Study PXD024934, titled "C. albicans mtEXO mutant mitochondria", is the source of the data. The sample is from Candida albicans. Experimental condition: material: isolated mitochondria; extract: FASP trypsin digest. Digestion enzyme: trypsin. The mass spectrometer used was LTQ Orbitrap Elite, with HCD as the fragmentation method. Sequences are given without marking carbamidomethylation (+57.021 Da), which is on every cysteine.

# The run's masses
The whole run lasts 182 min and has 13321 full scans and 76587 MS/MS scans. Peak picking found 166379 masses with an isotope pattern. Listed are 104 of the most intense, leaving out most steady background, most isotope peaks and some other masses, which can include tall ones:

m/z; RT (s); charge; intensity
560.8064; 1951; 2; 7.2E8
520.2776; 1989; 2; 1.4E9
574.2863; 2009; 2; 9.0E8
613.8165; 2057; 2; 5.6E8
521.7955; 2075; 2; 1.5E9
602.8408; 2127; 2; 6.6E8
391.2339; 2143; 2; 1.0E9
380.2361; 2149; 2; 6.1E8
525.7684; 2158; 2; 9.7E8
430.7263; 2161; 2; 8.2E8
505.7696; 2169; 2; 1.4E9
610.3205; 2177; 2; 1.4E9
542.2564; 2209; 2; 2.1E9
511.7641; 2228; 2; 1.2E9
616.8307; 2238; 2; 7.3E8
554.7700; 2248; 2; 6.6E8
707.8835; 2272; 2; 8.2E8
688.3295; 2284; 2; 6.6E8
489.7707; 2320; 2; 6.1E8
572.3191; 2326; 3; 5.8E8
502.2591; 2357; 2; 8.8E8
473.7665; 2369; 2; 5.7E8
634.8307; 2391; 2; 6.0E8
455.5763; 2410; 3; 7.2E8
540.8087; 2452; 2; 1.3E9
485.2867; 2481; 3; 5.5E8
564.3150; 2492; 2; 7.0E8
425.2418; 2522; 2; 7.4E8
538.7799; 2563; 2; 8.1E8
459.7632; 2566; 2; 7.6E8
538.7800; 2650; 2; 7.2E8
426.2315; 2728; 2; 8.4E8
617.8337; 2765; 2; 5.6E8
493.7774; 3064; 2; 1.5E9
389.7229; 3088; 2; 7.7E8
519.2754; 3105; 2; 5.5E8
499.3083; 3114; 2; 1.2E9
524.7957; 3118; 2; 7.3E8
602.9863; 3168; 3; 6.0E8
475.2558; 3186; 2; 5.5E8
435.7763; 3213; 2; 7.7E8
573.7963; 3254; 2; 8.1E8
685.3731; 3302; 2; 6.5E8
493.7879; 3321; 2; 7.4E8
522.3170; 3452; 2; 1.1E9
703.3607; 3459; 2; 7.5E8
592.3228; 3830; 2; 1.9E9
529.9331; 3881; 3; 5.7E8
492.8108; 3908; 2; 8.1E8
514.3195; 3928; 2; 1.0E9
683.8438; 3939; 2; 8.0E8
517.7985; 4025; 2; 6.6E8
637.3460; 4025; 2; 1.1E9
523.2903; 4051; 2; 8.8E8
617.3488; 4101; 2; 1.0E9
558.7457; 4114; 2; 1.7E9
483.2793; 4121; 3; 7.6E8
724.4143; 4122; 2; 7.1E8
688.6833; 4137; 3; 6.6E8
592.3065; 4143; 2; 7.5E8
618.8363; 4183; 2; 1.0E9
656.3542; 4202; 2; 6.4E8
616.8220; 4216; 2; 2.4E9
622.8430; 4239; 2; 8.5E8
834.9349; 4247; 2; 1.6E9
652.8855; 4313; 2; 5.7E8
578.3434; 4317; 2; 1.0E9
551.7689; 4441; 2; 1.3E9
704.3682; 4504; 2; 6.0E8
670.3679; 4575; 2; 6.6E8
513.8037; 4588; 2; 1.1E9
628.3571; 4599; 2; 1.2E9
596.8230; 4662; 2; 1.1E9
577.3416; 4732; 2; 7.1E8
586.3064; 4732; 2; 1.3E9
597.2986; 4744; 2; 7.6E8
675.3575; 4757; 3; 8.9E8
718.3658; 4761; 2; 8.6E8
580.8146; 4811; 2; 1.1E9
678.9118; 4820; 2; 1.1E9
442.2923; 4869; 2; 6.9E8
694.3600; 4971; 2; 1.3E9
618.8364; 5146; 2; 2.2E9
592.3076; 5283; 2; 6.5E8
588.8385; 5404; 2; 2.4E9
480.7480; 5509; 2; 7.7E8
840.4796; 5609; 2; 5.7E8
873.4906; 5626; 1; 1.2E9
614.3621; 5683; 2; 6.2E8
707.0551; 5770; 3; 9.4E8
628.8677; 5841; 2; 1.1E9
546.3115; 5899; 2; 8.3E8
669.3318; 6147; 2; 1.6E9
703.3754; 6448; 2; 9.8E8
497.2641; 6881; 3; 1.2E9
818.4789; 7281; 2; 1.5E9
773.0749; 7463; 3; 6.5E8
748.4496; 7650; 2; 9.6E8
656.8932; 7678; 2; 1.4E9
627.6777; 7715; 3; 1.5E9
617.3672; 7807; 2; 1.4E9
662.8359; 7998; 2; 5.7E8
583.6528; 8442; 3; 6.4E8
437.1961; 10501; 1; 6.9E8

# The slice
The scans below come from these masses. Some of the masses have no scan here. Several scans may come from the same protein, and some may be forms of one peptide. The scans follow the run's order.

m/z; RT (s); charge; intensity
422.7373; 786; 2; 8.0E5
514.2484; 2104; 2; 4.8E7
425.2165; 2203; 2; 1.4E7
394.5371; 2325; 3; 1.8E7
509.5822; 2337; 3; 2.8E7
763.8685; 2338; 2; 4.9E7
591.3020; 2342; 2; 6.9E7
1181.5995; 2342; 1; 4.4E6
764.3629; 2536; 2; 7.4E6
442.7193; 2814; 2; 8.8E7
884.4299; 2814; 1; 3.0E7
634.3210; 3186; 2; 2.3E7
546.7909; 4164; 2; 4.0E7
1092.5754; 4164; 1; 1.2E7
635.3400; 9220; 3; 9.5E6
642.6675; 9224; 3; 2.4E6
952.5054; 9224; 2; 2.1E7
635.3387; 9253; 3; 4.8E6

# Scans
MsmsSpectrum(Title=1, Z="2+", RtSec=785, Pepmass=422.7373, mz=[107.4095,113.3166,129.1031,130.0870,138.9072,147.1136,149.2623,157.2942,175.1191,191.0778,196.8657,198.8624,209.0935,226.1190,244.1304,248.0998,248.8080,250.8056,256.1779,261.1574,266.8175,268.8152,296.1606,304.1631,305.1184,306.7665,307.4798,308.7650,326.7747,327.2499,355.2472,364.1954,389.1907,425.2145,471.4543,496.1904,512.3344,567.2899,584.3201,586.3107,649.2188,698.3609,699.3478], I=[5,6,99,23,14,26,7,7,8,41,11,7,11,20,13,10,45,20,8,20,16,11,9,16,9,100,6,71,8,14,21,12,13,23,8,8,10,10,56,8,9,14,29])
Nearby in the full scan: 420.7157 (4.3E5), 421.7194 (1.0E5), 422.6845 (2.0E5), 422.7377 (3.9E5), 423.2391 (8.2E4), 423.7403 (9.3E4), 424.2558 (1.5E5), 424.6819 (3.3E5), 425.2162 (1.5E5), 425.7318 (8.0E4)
Matches:
1. RVVNDNK, probability 65%
2. something unlisted, probability 35%
Labelled peaks: 129.1031 is y1-H2O, 130.0870 is y1-NH3, 147.1136 is y1, 244.1304 is y2-NH3, 256.1779 is b2, 261.1574 is y2, 327.2499 is a3, 355.2472 is b3, 567.2899 is b5-NH3, 584.3201 is b5, 698.3609 is b6

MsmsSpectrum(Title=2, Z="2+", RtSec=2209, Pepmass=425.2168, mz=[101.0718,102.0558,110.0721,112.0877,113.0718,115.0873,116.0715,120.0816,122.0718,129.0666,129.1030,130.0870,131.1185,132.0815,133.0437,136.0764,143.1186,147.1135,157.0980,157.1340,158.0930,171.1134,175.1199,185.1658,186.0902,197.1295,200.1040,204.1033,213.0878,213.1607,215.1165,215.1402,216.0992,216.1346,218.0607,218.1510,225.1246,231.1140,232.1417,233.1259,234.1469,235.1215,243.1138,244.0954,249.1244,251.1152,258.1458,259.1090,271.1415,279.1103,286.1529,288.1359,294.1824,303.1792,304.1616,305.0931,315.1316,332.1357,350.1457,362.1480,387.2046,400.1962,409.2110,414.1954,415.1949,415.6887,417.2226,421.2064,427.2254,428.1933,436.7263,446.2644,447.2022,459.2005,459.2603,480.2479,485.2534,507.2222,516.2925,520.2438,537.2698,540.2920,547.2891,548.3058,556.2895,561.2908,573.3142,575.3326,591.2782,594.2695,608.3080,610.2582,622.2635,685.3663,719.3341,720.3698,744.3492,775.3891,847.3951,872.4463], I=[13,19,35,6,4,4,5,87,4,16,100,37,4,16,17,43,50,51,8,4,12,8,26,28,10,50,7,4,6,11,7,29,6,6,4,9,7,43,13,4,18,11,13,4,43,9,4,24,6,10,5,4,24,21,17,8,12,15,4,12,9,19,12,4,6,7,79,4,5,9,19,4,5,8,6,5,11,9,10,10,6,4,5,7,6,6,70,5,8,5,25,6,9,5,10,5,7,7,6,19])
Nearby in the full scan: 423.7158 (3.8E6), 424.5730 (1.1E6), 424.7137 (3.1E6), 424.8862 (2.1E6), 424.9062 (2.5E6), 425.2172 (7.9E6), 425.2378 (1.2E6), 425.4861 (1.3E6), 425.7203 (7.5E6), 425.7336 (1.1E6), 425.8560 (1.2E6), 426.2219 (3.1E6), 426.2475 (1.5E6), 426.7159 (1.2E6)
Matches:
1. EFGVNAGR, probability 99%
Labelled peaks: 102.0558 is a1, 112.0877 is imm(R-NH3), 120.0816 is imm(F), 158.0930 is y1-NH3, 175.1199 is y1, 215.1165 is y2-NH3, 232.1417 is y2, 249.1244 is a2, 259.1090 is b2-H2O, 271.1415 is GVN internal, 286.1529 is y3-NH3, 303.1792 is y3, 400.1962 is y4-NH3, 417.2226 is y4, 516.2925 is y5, 556.2895 is y6-NH3, 573.3142 is y6

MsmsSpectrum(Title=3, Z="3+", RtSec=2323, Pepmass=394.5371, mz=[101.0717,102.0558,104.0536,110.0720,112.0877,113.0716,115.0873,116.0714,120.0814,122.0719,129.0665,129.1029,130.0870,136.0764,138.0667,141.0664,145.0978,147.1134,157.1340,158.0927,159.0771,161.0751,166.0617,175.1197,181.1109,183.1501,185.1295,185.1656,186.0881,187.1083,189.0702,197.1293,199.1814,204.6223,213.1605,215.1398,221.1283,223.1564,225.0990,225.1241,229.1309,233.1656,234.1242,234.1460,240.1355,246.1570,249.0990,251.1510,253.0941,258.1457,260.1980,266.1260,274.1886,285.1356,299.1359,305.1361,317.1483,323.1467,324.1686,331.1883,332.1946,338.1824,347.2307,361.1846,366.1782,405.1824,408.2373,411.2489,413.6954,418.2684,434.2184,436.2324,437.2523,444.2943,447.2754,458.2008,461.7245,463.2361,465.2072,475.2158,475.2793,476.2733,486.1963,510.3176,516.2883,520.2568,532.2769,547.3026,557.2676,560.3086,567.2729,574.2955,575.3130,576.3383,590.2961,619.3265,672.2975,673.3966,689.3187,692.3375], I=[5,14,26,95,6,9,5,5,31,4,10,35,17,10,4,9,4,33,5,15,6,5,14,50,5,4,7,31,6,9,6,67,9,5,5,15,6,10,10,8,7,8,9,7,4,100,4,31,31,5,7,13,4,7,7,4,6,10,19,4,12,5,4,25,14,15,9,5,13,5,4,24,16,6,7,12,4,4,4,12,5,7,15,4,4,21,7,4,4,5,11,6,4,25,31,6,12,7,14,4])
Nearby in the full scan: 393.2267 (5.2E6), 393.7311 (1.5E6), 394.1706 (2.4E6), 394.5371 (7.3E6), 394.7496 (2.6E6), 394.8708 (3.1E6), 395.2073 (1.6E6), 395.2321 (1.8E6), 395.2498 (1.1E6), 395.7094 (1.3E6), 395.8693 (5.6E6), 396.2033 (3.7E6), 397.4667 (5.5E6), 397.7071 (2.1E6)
Matches:
1. ELLHDVNDAR, probability 99%
Labelled peaks: 102.0558 is a1, 110.0720 is imm(H), 112.0877 is imm(R-NH3), 158.0927 is y1-NH3, 175.1197 is y1, 215.1398 is a2, 225.1241 is b2-H2O, 229.1309 is y2-NH3, 246.1570 is y2, 361.1846 is y3, 366.1782 is LHD internal, 405.1824 is y7-NH3++, 413.6954 is y7++, 458.2008 is y4-NH3, 461.7245 is y8-NH3++, 557.2676 is y5-NH3, 574.2955 is y5, 590.2961 is b5-H2O, 672.2975 is y6-NH3, 689.3187 is y6

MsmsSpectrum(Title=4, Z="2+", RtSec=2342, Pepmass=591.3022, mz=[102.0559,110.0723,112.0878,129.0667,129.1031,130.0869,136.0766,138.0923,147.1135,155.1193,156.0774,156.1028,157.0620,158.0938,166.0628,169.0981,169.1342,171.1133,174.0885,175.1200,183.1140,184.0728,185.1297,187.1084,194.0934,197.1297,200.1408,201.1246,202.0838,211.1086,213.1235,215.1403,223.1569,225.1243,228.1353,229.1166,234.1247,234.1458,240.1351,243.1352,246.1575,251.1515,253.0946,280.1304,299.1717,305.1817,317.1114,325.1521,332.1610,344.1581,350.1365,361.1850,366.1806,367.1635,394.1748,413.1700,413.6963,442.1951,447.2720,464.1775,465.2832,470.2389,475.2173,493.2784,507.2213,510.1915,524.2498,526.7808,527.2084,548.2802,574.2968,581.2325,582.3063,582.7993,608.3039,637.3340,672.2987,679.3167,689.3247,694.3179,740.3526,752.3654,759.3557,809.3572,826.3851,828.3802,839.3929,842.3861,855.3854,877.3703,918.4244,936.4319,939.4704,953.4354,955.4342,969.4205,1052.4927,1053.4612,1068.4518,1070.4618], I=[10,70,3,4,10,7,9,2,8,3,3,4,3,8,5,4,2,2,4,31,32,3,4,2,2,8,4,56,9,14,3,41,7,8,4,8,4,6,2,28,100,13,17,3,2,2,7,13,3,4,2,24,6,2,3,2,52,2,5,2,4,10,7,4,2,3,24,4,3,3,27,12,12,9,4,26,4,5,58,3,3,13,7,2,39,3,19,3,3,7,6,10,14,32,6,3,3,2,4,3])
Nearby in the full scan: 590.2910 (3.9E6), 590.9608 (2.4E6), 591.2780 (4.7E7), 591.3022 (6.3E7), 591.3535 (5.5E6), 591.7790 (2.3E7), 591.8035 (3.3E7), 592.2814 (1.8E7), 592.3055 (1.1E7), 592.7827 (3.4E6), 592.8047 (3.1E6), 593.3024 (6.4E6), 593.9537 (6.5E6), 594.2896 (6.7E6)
Same neutral mass as scan 3, at another charge and at about the same time. The peaks in common include that scan's y1, y2, y3, y5, y6 and y7++.
Matches:
1. ELLHDVNDAR, probability 99%
Labelled peaks: 102.0559 is a1, 110.0723 is imm(H), 112.0878 is imm(R-NH3), 158.0938 is y1-NH3, 175.1200 is y1, 215.1403 is a2, 223.1569 is LH-CO internal, 225.1243 is b2-H2O, 243.1352 is b2, 246.1575 is y2, 251.1515 is LH internal, 253.0946 is HD internal, 344.1581 is y3-NH3, 361.1850 is y3, 366.1806 is LHD internal, 413.6963 is y7++, 465.2832 is a4, 470.2389 is y8++, 493.2784 is b4, 526.7808 is y9++, 574.2968 is y5, 608.3039 is b5, 672.2987 is y6-NH3, 689.3247 is y6, 809.3572 is y7-NH3, 826.3851 is y7, 939.4704 is y8

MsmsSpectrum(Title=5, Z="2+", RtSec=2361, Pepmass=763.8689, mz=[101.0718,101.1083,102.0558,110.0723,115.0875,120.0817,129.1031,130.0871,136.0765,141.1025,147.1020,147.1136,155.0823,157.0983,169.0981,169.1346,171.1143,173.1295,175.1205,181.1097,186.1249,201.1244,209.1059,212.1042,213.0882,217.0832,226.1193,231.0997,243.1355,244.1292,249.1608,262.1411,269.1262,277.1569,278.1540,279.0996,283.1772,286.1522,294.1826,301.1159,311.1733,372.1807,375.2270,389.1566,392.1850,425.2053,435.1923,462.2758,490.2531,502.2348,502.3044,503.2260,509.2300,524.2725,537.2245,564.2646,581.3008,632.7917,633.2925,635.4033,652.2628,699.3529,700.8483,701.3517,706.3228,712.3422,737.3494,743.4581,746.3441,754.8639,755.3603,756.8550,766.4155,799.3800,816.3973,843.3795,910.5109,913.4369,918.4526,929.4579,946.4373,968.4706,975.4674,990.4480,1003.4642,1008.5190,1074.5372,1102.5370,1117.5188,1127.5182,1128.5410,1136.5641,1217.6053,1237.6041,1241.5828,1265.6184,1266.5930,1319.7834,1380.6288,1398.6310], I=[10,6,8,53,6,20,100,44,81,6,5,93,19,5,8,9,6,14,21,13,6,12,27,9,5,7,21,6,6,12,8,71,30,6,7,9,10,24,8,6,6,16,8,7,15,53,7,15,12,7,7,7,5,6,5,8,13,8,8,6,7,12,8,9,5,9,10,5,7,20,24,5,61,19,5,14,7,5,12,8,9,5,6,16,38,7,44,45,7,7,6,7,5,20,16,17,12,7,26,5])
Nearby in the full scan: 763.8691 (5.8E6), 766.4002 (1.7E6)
Matches:
1. ERPQSNSFGVYDK, probability 99%
Labelled peaks: 101.0718 is imm(Q), 101.1083 is imm(K), 102.0558 is a1, 120.0817 is imm(F), 129.1031 is y1-H2O, 130.0871 is y1-NH3, 136.0765 is imm(Y), 147.1136 is y1, 157.0983 is GV internal, 226.1193 is PQ internal, 244.1292 is y2-H2O, 262.1411 is y2, 269.1262 is b2-NH3, 279.0996 is YD internal, 286.1522 is b2, 425.2053 is y3, 435.1923 is GVYD internal, 502.2348 is b9++, 524.2725 is y4, 564.2646 is y5-NH3, 581.3008 is y5, 633.2925 is b11++, 699.3529 is y12++, 712.3422 is b6, 754.8639 is prec-H2O++, 755.3603 is prec-NH3++, 799.3800 is b7, 918.4526 is a8, 946.4373 is b8, 975.4674 is a9, 1003.4642 is b9, 1074.5372 is a10, 1102.5370 is b10, 1127.5182 is y10-NH3, 1237.6041 is a11, 1241.5828 is y11, 1265.6184 is b11, 1380.6288 is b12

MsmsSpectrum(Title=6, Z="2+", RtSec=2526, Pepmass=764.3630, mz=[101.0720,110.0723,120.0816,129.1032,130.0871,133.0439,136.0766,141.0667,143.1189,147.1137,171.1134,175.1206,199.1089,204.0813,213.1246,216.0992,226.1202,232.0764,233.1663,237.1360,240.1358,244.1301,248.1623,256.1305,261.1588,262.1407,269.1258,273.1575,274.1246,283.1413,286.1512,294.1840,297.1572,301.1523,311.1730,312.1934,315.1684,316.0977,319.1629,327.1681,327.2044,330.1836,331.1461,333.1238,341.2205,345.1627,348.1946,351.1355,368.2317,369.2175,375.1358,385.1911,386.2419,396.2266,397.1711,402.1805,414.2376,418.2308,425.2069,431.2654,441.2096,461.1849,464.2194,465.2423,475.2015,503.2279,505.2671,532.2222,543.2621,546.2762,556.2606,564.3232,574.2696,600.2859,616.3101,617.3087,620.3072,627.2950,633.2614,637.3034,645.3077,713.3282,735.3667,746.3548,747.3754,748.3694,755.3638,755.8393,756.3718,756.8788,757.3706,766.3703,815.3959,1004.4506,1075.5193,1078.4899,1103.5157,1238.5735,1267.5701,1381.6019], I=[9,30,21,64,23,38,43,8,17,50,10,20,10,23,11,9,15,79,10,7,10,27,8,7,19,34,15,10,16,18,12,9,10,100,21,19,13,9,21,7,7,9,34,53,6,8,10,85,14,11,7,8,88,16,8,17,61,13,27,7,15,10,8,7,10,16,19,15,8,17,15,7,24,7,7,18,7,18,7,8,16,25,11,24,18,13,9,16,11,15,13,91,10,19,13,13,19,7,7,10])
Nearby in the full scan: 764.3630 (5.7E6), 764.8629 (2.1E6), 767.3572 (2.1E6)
Compared with scan 5, the neutral mass is about 0.99 Da heavier. The peaks in common include scan 5's b2, y1, y2 and y3. Moved by the same mass: scan 5's b6 to 713.3282, b9 to 1004.4506, b10 to 1103.5157, b12 to 1381.6019.
Matches:
1. ERPQSN(deam)SFGVYDK, probability 90%
2. ERPQ(deam)SNSFGVYDK, probability 10%
These differ only in where the modification sits.
Labelled peaks (best match): 101.0720 is imm(Q), 120.0816 is imm(F), 129.1032 is y1-H2O, 130.0871 is y1-NH3, 136.0766 is imm(Y), 147.1137 is y1, 244.1301 is y2-H2O, 262.1407 is y2, 269.1258 is b2-NH3, 286.1512 is b2, 425.2069 is y3, 543.2621 is b10-H2O++, 713.3282 is b6, 755.3638 is prec-H2O++, 755.8393 is prec-NH3++, 815.3959 is y7, 1004.4506 is b9, 1075.5193 is a10, 1103.5157 is b10, 1381.6019 is b12

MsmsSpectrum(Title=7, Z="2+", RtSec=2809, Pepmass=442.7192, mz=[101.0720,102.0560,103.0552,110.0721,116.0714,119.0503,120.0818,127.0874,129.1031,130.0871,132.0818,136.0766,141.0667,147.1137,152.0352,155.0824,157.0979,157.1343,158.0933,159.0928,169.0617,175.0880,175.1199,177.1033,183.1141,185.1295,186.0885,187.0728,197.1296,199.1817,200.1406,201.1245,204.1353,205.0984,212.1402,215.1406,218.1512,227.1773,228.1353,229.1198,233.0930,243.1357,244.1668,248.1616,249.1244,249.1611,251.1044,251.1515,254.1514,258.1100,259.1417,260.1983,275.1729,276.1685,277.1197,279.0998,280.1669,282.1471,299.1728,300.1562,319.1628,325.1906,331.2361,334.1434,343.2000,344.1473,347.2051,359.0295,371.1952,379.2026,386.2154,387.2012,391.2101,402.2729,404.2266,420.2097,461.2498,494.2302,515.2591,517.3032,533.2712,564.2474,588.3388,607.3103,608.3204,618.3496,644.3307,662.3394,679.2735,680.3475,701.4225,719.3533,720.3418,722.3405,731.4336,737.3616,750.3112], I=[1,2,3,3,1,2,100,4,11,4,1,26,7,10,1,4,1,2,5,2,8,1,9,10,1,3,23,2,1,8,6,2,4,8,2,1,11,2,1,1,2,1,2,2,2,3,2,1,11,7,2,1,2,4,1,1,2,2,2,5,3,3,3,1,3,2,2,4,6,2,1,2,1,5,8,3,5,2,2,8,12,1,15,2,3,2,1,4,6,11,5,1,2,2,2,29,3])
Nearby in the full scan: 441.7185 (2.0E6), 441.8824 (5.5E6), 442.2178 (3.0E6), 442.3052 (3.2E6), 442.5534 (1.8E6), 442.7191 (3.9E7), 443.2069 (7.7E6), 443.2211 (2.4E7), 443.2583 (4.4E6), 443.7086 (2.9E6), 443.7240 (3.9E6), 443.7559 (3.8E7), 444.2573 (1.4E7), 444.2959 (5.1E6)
Matches:
1. FGFEQTR, probability 99%
Labelled peaks: 101.0720 is imm(Q), 102.0560 is imm(E), 120.0818 is imm(F), 158.0933 is y1-NH3, 175.1199 is y1, 177.1033 is a2, 205.0984 is b2, 259.1417 is y2-NH3, 276.1685 is y2, 334.1434 is GFE internal, 386.2154 is y3-H2O, 387.2012 is y3-NH3, 404.2266 is y3, 515.2591 is y4-H2O, 533.2712 is y4, 719.3533 is y6-H2O, 720.3418 is y6-NH3, 737.3616 is y6
Another precursor seems to contribute: GPLTLEGAK, charge 2, m/z 443.26; its peaks: 147.1137 is y1, 155.0824 is b2, 218.1512 is y2, 275.1729 is y3, 517.3032 is y5, 618.3496 is y6, 731.4336 is y7

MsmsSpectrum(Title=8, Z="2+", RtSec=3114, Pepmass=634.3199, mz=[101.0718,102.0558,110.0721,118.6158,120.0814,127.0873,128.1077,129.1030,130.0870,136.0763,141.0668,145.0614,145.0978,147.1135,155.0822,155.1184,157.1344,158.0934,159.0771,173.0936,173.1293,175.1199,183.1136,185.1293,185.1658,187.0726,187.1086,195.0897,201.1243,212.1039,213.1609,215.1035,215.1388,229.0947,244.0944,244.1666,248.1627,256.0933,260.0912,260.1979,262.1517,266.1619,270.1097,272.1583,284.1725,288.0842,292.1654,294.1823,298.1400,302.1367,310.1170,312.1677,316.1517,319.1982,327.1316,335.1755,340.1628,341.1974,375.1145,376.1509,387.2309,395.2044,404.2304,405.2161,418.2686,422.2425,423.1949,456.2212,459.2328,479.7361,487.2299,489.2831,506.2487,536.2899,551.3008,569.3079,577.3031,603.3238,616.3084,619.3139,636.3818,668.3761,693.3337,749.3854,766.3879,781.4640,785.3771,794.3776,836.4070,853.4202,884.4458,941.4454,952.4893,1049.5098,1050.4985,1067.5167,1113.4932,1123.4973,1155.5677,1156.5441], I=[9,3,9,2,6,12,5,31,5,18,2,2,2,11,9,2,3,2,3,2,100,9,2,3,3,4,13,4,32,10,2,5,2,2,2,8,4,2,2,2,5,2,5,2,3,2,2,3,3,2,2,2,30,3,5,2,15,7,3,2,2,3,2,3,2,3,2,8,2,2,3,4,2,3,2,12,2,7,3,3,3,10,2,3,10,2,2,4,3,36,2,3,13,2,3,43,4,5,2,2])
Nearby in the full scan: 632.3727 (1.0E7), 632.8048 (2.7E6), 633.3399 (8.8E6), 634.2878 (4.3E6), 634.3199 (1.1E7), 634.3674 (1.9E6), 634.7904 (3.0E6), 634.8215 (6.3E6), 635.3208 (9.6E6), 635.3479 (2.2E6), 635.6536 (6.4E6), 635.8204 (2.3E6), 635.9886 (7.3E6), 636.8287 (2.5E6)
Matches:
1. TVDVSYNNISR, probability 99%
Labelled peaks: 136.0763 is imm(Y), 158.0934 is y1-NH3, 173.1293 is a2, 175.1199 is y1, 183.1136 is b2-H2O, 187.1086 is VS internal, 201.1243 is b2, 215.1035 is VD internal, 229.0947 is NN internal, 262.1517 is y2, 298.1400 is b3-H2O, 302.1367 is DVS internal, 316.1517 is b3, 489.2831 is y4, 603.3238 is y5, 766.3879 is y6, 853.4202 is y7, 952.4893 is y8, 1049.5098 is y9-H2O, 1050.4985 is y9-NH3, 1067.5167 is y9

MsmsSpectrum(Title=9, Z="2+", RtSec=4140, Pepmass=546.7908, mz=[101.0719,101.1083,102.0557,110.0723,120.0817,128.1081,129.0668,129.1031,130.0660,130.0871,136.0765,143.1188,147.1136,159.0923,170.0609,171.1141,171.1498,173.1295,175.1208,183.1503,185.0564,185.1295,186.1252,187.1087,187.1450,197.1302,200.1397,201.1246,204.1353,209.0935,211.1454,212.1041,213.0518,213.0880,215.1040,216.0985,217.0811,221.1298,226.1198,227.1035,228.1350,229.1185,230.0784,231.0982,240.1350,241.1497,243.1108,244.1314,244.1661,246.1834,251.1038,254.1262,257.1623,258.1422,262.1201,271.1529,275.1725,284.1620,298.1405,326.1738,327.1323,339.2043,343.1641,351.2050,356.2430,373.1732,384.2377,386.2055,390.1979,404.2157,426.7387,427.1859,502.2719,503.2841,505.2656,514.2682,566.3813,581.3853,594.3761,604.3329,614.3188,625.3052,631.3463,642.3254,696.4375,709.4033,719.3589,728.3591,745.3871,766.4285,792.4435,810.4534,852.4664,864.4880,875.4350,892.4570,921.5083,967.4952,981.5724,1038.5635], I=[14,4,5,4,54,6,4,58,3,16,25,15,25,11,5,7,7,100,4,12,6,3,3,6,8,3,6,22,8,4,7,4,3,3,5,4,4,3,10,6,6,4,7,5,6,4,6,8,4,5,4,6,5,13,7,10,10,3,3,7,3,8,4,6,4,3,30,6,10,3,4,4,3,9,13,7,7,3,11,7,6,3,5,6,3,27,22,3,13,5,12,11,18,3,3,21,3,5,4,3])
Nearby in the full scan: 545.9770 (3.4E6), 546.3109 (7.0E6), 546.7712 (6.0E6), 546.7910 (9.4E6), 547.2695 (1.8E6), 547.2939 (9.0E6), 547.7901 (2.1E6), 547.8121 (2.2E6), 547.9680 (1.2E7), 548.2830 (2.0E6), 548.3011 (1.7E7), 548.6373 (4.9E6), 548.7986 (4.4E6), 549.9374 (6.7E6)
Matches:
1. SIFNQLNEK, probability 99%
Labelled peaks: 101.0719 is imm(Q), 101.1083 is imm(K), 102.0557 is imm(E), 120.0817 is imm(F), 129.1031 is y1-H2O, 130.0871 is y1-NH3, 147.1136 is y1, 173.1295 is a2, 201.1246 is b2, 373.1732 is y3-NH3, 390.1979 is y3, 503.2841 is y4, 614.3188 is y5-NH3, 631.3463 is y5, 728.3591 is y6-NH3, 745.3871 is y6, 875.4350 is y7-NH3, 892.4570 is y7

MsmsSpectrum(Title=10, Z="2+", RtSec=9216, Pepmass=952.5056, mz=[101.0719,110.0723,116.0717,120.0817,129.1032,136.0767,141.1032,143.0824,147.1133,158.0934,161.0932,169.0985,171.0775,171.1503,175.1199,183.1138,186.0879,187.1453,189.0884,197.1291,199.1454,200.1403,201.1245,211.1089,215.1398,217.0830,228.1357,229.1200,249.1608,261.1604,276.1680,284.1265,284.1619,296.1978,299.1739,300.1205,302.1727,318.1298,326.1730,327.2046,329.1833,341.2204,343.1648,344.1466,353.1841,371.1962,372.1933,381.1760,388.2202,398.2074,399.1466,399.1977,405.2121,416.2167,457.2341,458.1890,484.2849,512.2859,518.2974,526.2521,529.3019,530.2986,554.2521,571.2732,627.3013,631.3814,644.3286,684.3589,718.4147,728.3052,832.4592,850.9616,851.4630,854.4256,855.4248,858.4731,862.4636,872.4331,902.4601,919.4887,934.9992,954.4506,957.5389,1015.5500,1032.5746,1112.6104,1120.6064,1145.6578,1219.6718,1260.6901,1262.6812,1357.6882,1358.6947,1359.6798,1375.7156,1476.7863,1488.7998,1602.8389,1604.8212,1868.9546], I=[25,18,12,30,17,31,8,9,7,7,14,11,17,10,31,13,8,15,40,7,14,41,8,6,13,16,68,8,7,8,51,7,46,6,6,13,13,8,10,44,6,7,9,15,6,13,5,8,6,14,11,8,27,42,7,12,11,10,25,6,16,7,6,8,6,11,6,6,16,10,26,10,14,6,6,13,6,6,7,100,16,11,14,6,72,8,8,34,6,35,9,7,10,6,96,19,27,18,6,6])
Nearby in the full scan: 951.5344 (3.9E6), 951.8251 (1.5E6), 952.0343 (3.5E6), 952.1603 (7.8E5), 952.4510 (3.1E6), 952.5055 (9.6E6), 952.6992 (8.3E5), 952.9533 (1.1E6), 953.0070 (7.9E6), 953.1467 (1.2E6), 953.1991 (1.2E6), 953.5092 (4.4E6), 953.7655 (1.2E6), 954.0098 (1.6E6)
Matches:
1. STLNIDDLLSNSILETR, probability 99%
Labelled peaks: 158.0934 is y1-NH3, 161.0932 is a2, 171.0775 is b2-H2O, 175.1199 is y1, 183.1138 is LS-H2O internal, 187.1453 is TL-CO internal, 189.0884 is b2, 197.1291 is TL-H2O internal, 200.1403 is LN-CO internal, 201.1245 is LS internal, 215.1398 is TL internal, 228.1357 is LN internal, 229.1200 is ID internal, 276.1680 is y2, 284.1619 is b3-H2O, 302.1727 is b3, 329.1833 is TLN internal, 341.2204 is LNI internal, 343.1648 is NID internal, 344.1466 is IDD internal, 388.2202 is a4, 398.2074 is b4-H2O, 405.2121 is y3, 416.2167 is b4, 457.2341 is IDDL internal, 458.1890 is NIDD internal, 518.2974 is y4, 529.3019 is b5, 627.3013 is b6-NH3, 631.3814 is y5, 644.3286 is b6, 718.4147 is y6, 832.4592 is y7, 854.4256 is b8-H2O, 855.4248 is b8-H2O isotope, 858.4731 is y15++, 902.4601 is y8-NH3, 919.4887 is y8, 1015.5500 is y9-NH3, 1032.5746 is y9, 1145.6578 is y10, 1260.6901 is y11, 1358.6947 is y12-NH3, 1375.7156 is y12, 1488.7998 is y13, 1602.8389 is y14

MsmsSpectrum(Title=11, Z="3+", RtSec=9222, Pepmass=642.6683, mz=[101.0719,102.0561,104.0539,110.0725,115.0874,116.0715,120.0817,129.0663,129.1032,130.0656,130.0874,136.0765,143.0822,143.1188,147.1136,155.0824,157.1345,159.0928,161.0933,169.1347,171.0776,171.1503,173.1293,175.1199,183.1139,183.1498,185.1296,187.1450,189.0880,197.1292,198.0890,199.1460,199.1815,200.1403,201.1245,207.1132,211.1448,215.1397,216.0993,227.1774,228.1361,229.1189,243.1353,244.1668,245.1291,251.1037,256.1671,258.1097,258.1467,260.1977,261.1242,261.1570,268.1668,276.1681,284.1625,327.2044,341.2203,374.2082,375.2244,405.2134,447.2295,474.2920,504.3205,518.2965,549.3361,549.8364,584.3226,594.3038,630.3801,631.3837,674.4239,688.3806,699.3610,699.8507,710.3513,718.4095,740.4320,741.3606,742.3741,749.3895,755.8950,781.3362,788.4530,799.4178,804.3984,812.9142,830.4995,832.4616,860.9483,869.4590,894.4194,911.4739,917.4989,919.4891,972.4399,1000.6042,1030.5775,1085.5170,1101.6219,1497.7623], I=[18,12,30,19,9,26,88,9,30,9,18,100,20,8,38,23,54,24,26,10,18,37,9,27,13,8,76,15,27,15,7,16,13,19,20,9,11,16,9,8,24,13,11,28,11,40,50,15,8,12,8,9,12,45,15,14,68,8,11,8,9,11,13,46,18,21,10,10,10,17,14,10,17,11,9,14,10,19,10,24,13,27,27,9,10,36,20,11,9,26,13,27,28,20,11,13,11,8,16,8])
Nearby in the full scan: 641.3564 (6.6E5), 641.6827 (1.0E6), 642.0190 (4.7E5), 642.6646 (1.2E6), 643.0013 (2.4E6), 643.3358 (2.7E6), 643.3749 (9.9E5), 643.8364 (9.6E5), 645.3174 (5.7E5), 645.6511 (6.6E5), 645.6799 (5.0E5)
Compared with scan 10, the neutral mass is about 21.99 Da heavier. The peaks in common include that scan's y1, y2, y3, y4, y5, y6, y7 and y8. Moved by the same mass, divided by the ion's charge: that scan's y15++ to 869.4590.
Matches:
1. STLNIDDLLSNSILETR plus a sodium ion in place of a proton (+21.982 Da), site not determined, probability 90%
Labelled peaks: 102.0561 is imm(E), 161.0933 is a2, 171.0776 is b2-H2O, 175.1199 is y1, 189.0880 is b2, 276.1681 is y2, 284.1625 is b3-H2O, 341.2203 is LNI internal, 405.2134 is y3, 518.2965 is y4, 631.3837 is y5, 718.4095 is y6, 755.8950 is y13++, 781.3362 is b7, 804.3984 is y14-NH3++, 812.9142 is y14++, 832.4616 is y7, 860.9483 is y15-NH3++, 869.4590 is y15++, 894.4194 is b8, 911.4739 is y16-NH3++, 919.4891 is y8

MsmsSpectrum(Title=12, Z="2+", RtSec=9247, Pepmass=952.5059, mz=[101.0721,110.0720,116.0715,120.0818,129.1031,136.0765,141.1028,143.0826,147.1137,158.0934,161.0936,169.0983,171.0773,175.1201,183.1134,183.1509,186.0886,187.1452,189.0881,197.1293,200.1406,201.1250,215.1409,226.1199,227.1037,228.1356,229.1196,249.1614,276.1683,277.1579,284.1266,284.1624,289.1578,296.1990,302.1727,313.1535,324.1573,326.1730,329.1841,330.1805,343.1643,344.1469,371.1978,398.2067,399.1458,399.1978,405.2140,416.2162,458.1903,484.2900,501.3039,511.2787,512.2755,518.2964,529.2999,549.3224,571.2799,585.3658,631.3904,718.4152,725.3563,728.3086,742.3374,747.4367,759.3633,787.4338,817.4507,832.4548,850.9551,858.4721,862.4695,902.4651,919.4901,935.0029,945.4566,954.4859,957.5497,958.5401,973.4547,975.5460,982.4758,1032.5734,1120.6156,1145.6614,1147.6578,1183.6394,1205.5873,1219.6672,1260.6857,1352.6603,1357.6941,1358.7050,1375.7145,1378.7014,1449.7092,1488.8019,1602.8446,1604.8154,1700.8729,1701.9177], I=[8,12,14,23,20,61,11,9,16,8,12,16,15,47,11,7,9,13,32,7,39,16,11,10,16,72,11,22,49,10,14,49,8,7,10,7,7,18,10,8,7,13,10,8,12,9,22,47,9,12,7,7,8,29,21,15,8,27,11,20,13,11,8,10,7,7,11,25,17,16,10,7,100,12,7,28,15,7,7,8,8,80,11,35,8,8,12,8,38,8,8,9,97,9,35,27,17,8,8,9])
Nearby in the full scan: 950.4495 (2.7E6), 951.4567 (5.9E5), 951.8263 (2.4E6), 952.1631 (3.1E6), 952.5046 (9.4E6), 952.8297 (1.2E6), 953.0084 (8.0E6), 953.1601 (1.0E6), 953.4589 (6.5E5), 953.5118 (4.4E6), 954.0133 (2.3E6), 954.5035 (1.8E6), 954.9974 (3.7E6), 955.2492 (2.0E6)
The same precursor as scan 10. Recurring here: scan 10's y8, y9, y10, y11, y12, y13, y14 and y15++.
Matches:
1. STLNIDDLLSNSILETR, probability 99%
Labelled peaks: 158.0934 is y1-NH3, 161.0936 is a2, 171.0773 is b2-H2O, 175.1201 is y1, 183.1134 is LS-H2O internal, 187.1452 is TL-CO internal, 189.0881 is b2, 197.1293 is TL-H2O internal, 200.1406 is LN-CO internal, 201.1250 is LS internal, 215.1409 is TL internal, 228.1356 is LN internal, 229.1196 is ID internal, 276.1683 is y2, 284.1624 is b3-H2O, 302.1727 is b3, 329.1841 is TLN internal, 343.1643 is NID internal, 344.1469 is IDD internal, 398.2067 is b4-H2O, 405.2140 is y3, 416.2162 is b4, 458.1903 is NIDD internal, 501.3039 is a5, 512.2755 is b5-NH3, 518.2964 is y4, 529.2999 is b5, 718.4152 is y6, 759.3633 is b7, 832.4548 is y7, 858.4721 is y15++, 902.4651 is y8-NH3, 919.4901 is y8, 1032.5734 is y9, 1145.6614 is y10, 1260.6857 is y11, 1357.6941 is y12-H2O, 1358.7050 is y12-H2O isotope, 1375.7145 is y12, 1488.8019 is y13, 1602.8446 is y14

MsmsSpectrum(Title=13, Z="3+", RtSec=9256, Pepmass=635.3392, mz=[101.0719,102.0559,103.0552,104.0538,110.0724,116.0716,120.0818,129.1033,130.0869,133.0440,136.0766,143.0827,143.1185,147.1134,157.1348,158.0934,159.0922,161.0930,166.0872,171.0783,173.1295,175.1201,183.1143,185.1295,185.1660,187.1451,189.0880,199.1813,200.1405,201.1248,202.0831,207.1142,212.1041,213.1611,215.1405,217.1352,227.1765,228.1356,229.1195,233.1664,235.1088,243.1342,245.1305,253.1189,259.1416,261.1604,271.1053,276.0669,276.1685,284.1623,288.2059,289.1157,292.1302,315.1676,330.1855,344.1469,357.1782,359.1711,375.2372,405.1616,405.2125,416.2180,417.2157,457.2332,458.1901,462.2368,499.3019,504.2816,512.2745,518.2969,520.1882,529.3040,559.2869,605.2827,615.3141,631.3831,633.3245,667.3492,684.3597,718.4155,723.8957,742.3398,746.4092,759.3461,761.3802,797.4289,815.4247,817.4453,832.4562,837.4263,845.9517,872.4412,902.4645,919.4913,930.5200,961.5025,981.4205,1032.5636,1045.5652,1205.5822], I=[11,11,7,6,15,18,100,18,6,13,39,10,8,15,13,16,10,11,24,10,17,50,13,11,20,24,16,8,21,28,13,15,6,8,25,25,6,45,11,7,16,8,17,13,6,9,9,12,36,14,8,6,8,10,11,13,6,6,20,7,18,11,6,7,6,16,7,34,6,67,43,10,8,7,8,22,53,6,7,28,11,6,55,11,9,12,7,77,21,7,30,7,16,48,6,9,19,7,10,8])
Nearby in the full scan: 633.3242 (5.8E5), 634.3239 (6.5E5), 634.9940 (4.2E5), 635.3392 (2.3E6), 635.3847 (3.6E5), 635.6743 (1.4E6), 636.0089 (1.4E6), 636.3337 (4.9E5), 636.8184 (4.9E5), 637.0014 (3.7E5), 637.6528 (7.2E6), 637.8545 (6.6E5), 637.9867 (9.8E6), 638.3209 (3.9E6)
Same neutral mass as scan 10, in a different charge state. Shared peaks include that scan's y1, y2, y3, y4, y5, y6, y7 and y8.
Matches:
1. STLNIDDLLSNSILETR, probability 99%
Labelled peaks: 102.0559 is imm(E), 158.0934 is y1-NH3, 161.0930 is a2, 171.0783 is b2-H2O, 175.1201 is y1, 189.0880 is b2, 259.1416 is y2-NH3, 271.1053 is SNS-H2O internal, 276.1685 is y2, 284.1623 is b3-H2O, 289.1157 is SNS internal, 315.1676 is LSN internal, 344.1469 is IDD internal, 405.2125 is y3, 416.2180 is b4, 457.2332 is IDDL internal, 458.1901 is NIDD internal, 512.2745 is b5-NH3, 518.2969 is y4, 529.3040 is b5, 631.3831 is y5, 718.4155 is y6, 815.4247 is y7-NH3, 832.4562 is y7, 872.4412 is b8, 902.4645 is y8-NH3, 919.4913 is y8

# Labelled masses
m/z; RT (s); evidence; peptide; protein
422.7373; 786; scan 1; RVVNDNK (uncertain); MRP21, if the peptide is right
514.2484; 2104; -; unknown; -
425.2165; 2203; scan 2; EFGVNAGR; MRP21
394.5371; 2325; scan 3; ELLHDVNDAR; MRP21
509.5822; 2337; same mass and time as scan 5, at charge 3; ERPQSNSFGVYDK; MRP21
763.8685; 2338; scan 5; ERPQSNSFGVYDK; MRP21
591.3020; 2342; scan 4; ELLHDVNDAR; MRP21
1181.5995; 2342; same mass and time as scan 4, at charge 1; ELLHDVNDAR; MRP21
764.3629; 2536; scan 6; ERPQSN(deam)SFGVYDK (site uncertain); MRP21
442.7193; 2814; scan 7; FGFEQTR; MRP21
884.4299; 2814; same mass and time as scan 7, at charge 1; FGFEQTR; MRP21
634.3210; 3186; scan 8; TVDVSYNNISR; MRP21
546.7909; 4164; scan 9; SIFNQLNEK; MRP21
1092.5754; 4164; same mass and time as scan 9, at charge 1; SIFNQLNEK; MRP21
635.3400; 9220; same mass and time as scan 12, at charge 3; STLNIDDLLSNSILETR; MRP21
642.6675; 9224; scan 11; STLNIDDLLSNSILETR with a sodium ion in place of a proton (+21.982 Da); the site is not settled; MRP21
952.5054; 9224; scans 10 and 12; STLNIDDLLSNSILETR; MRP21
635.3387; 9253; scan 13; STLNIDDLLSNSILETR; MRP21

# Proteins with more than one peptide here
- Scans 2, 3, 4, 5, 6, 7, 8, 9, 10, 11, 12 and 13: 7 peptides of Mitochondrial 37S ribosomal protein MRP21 (MRP21, Q5A1Z1). These scans cover residues 45-53, 64-100, 113-131 and 180-189 of its 193 residues. Scan 1 may belong here too.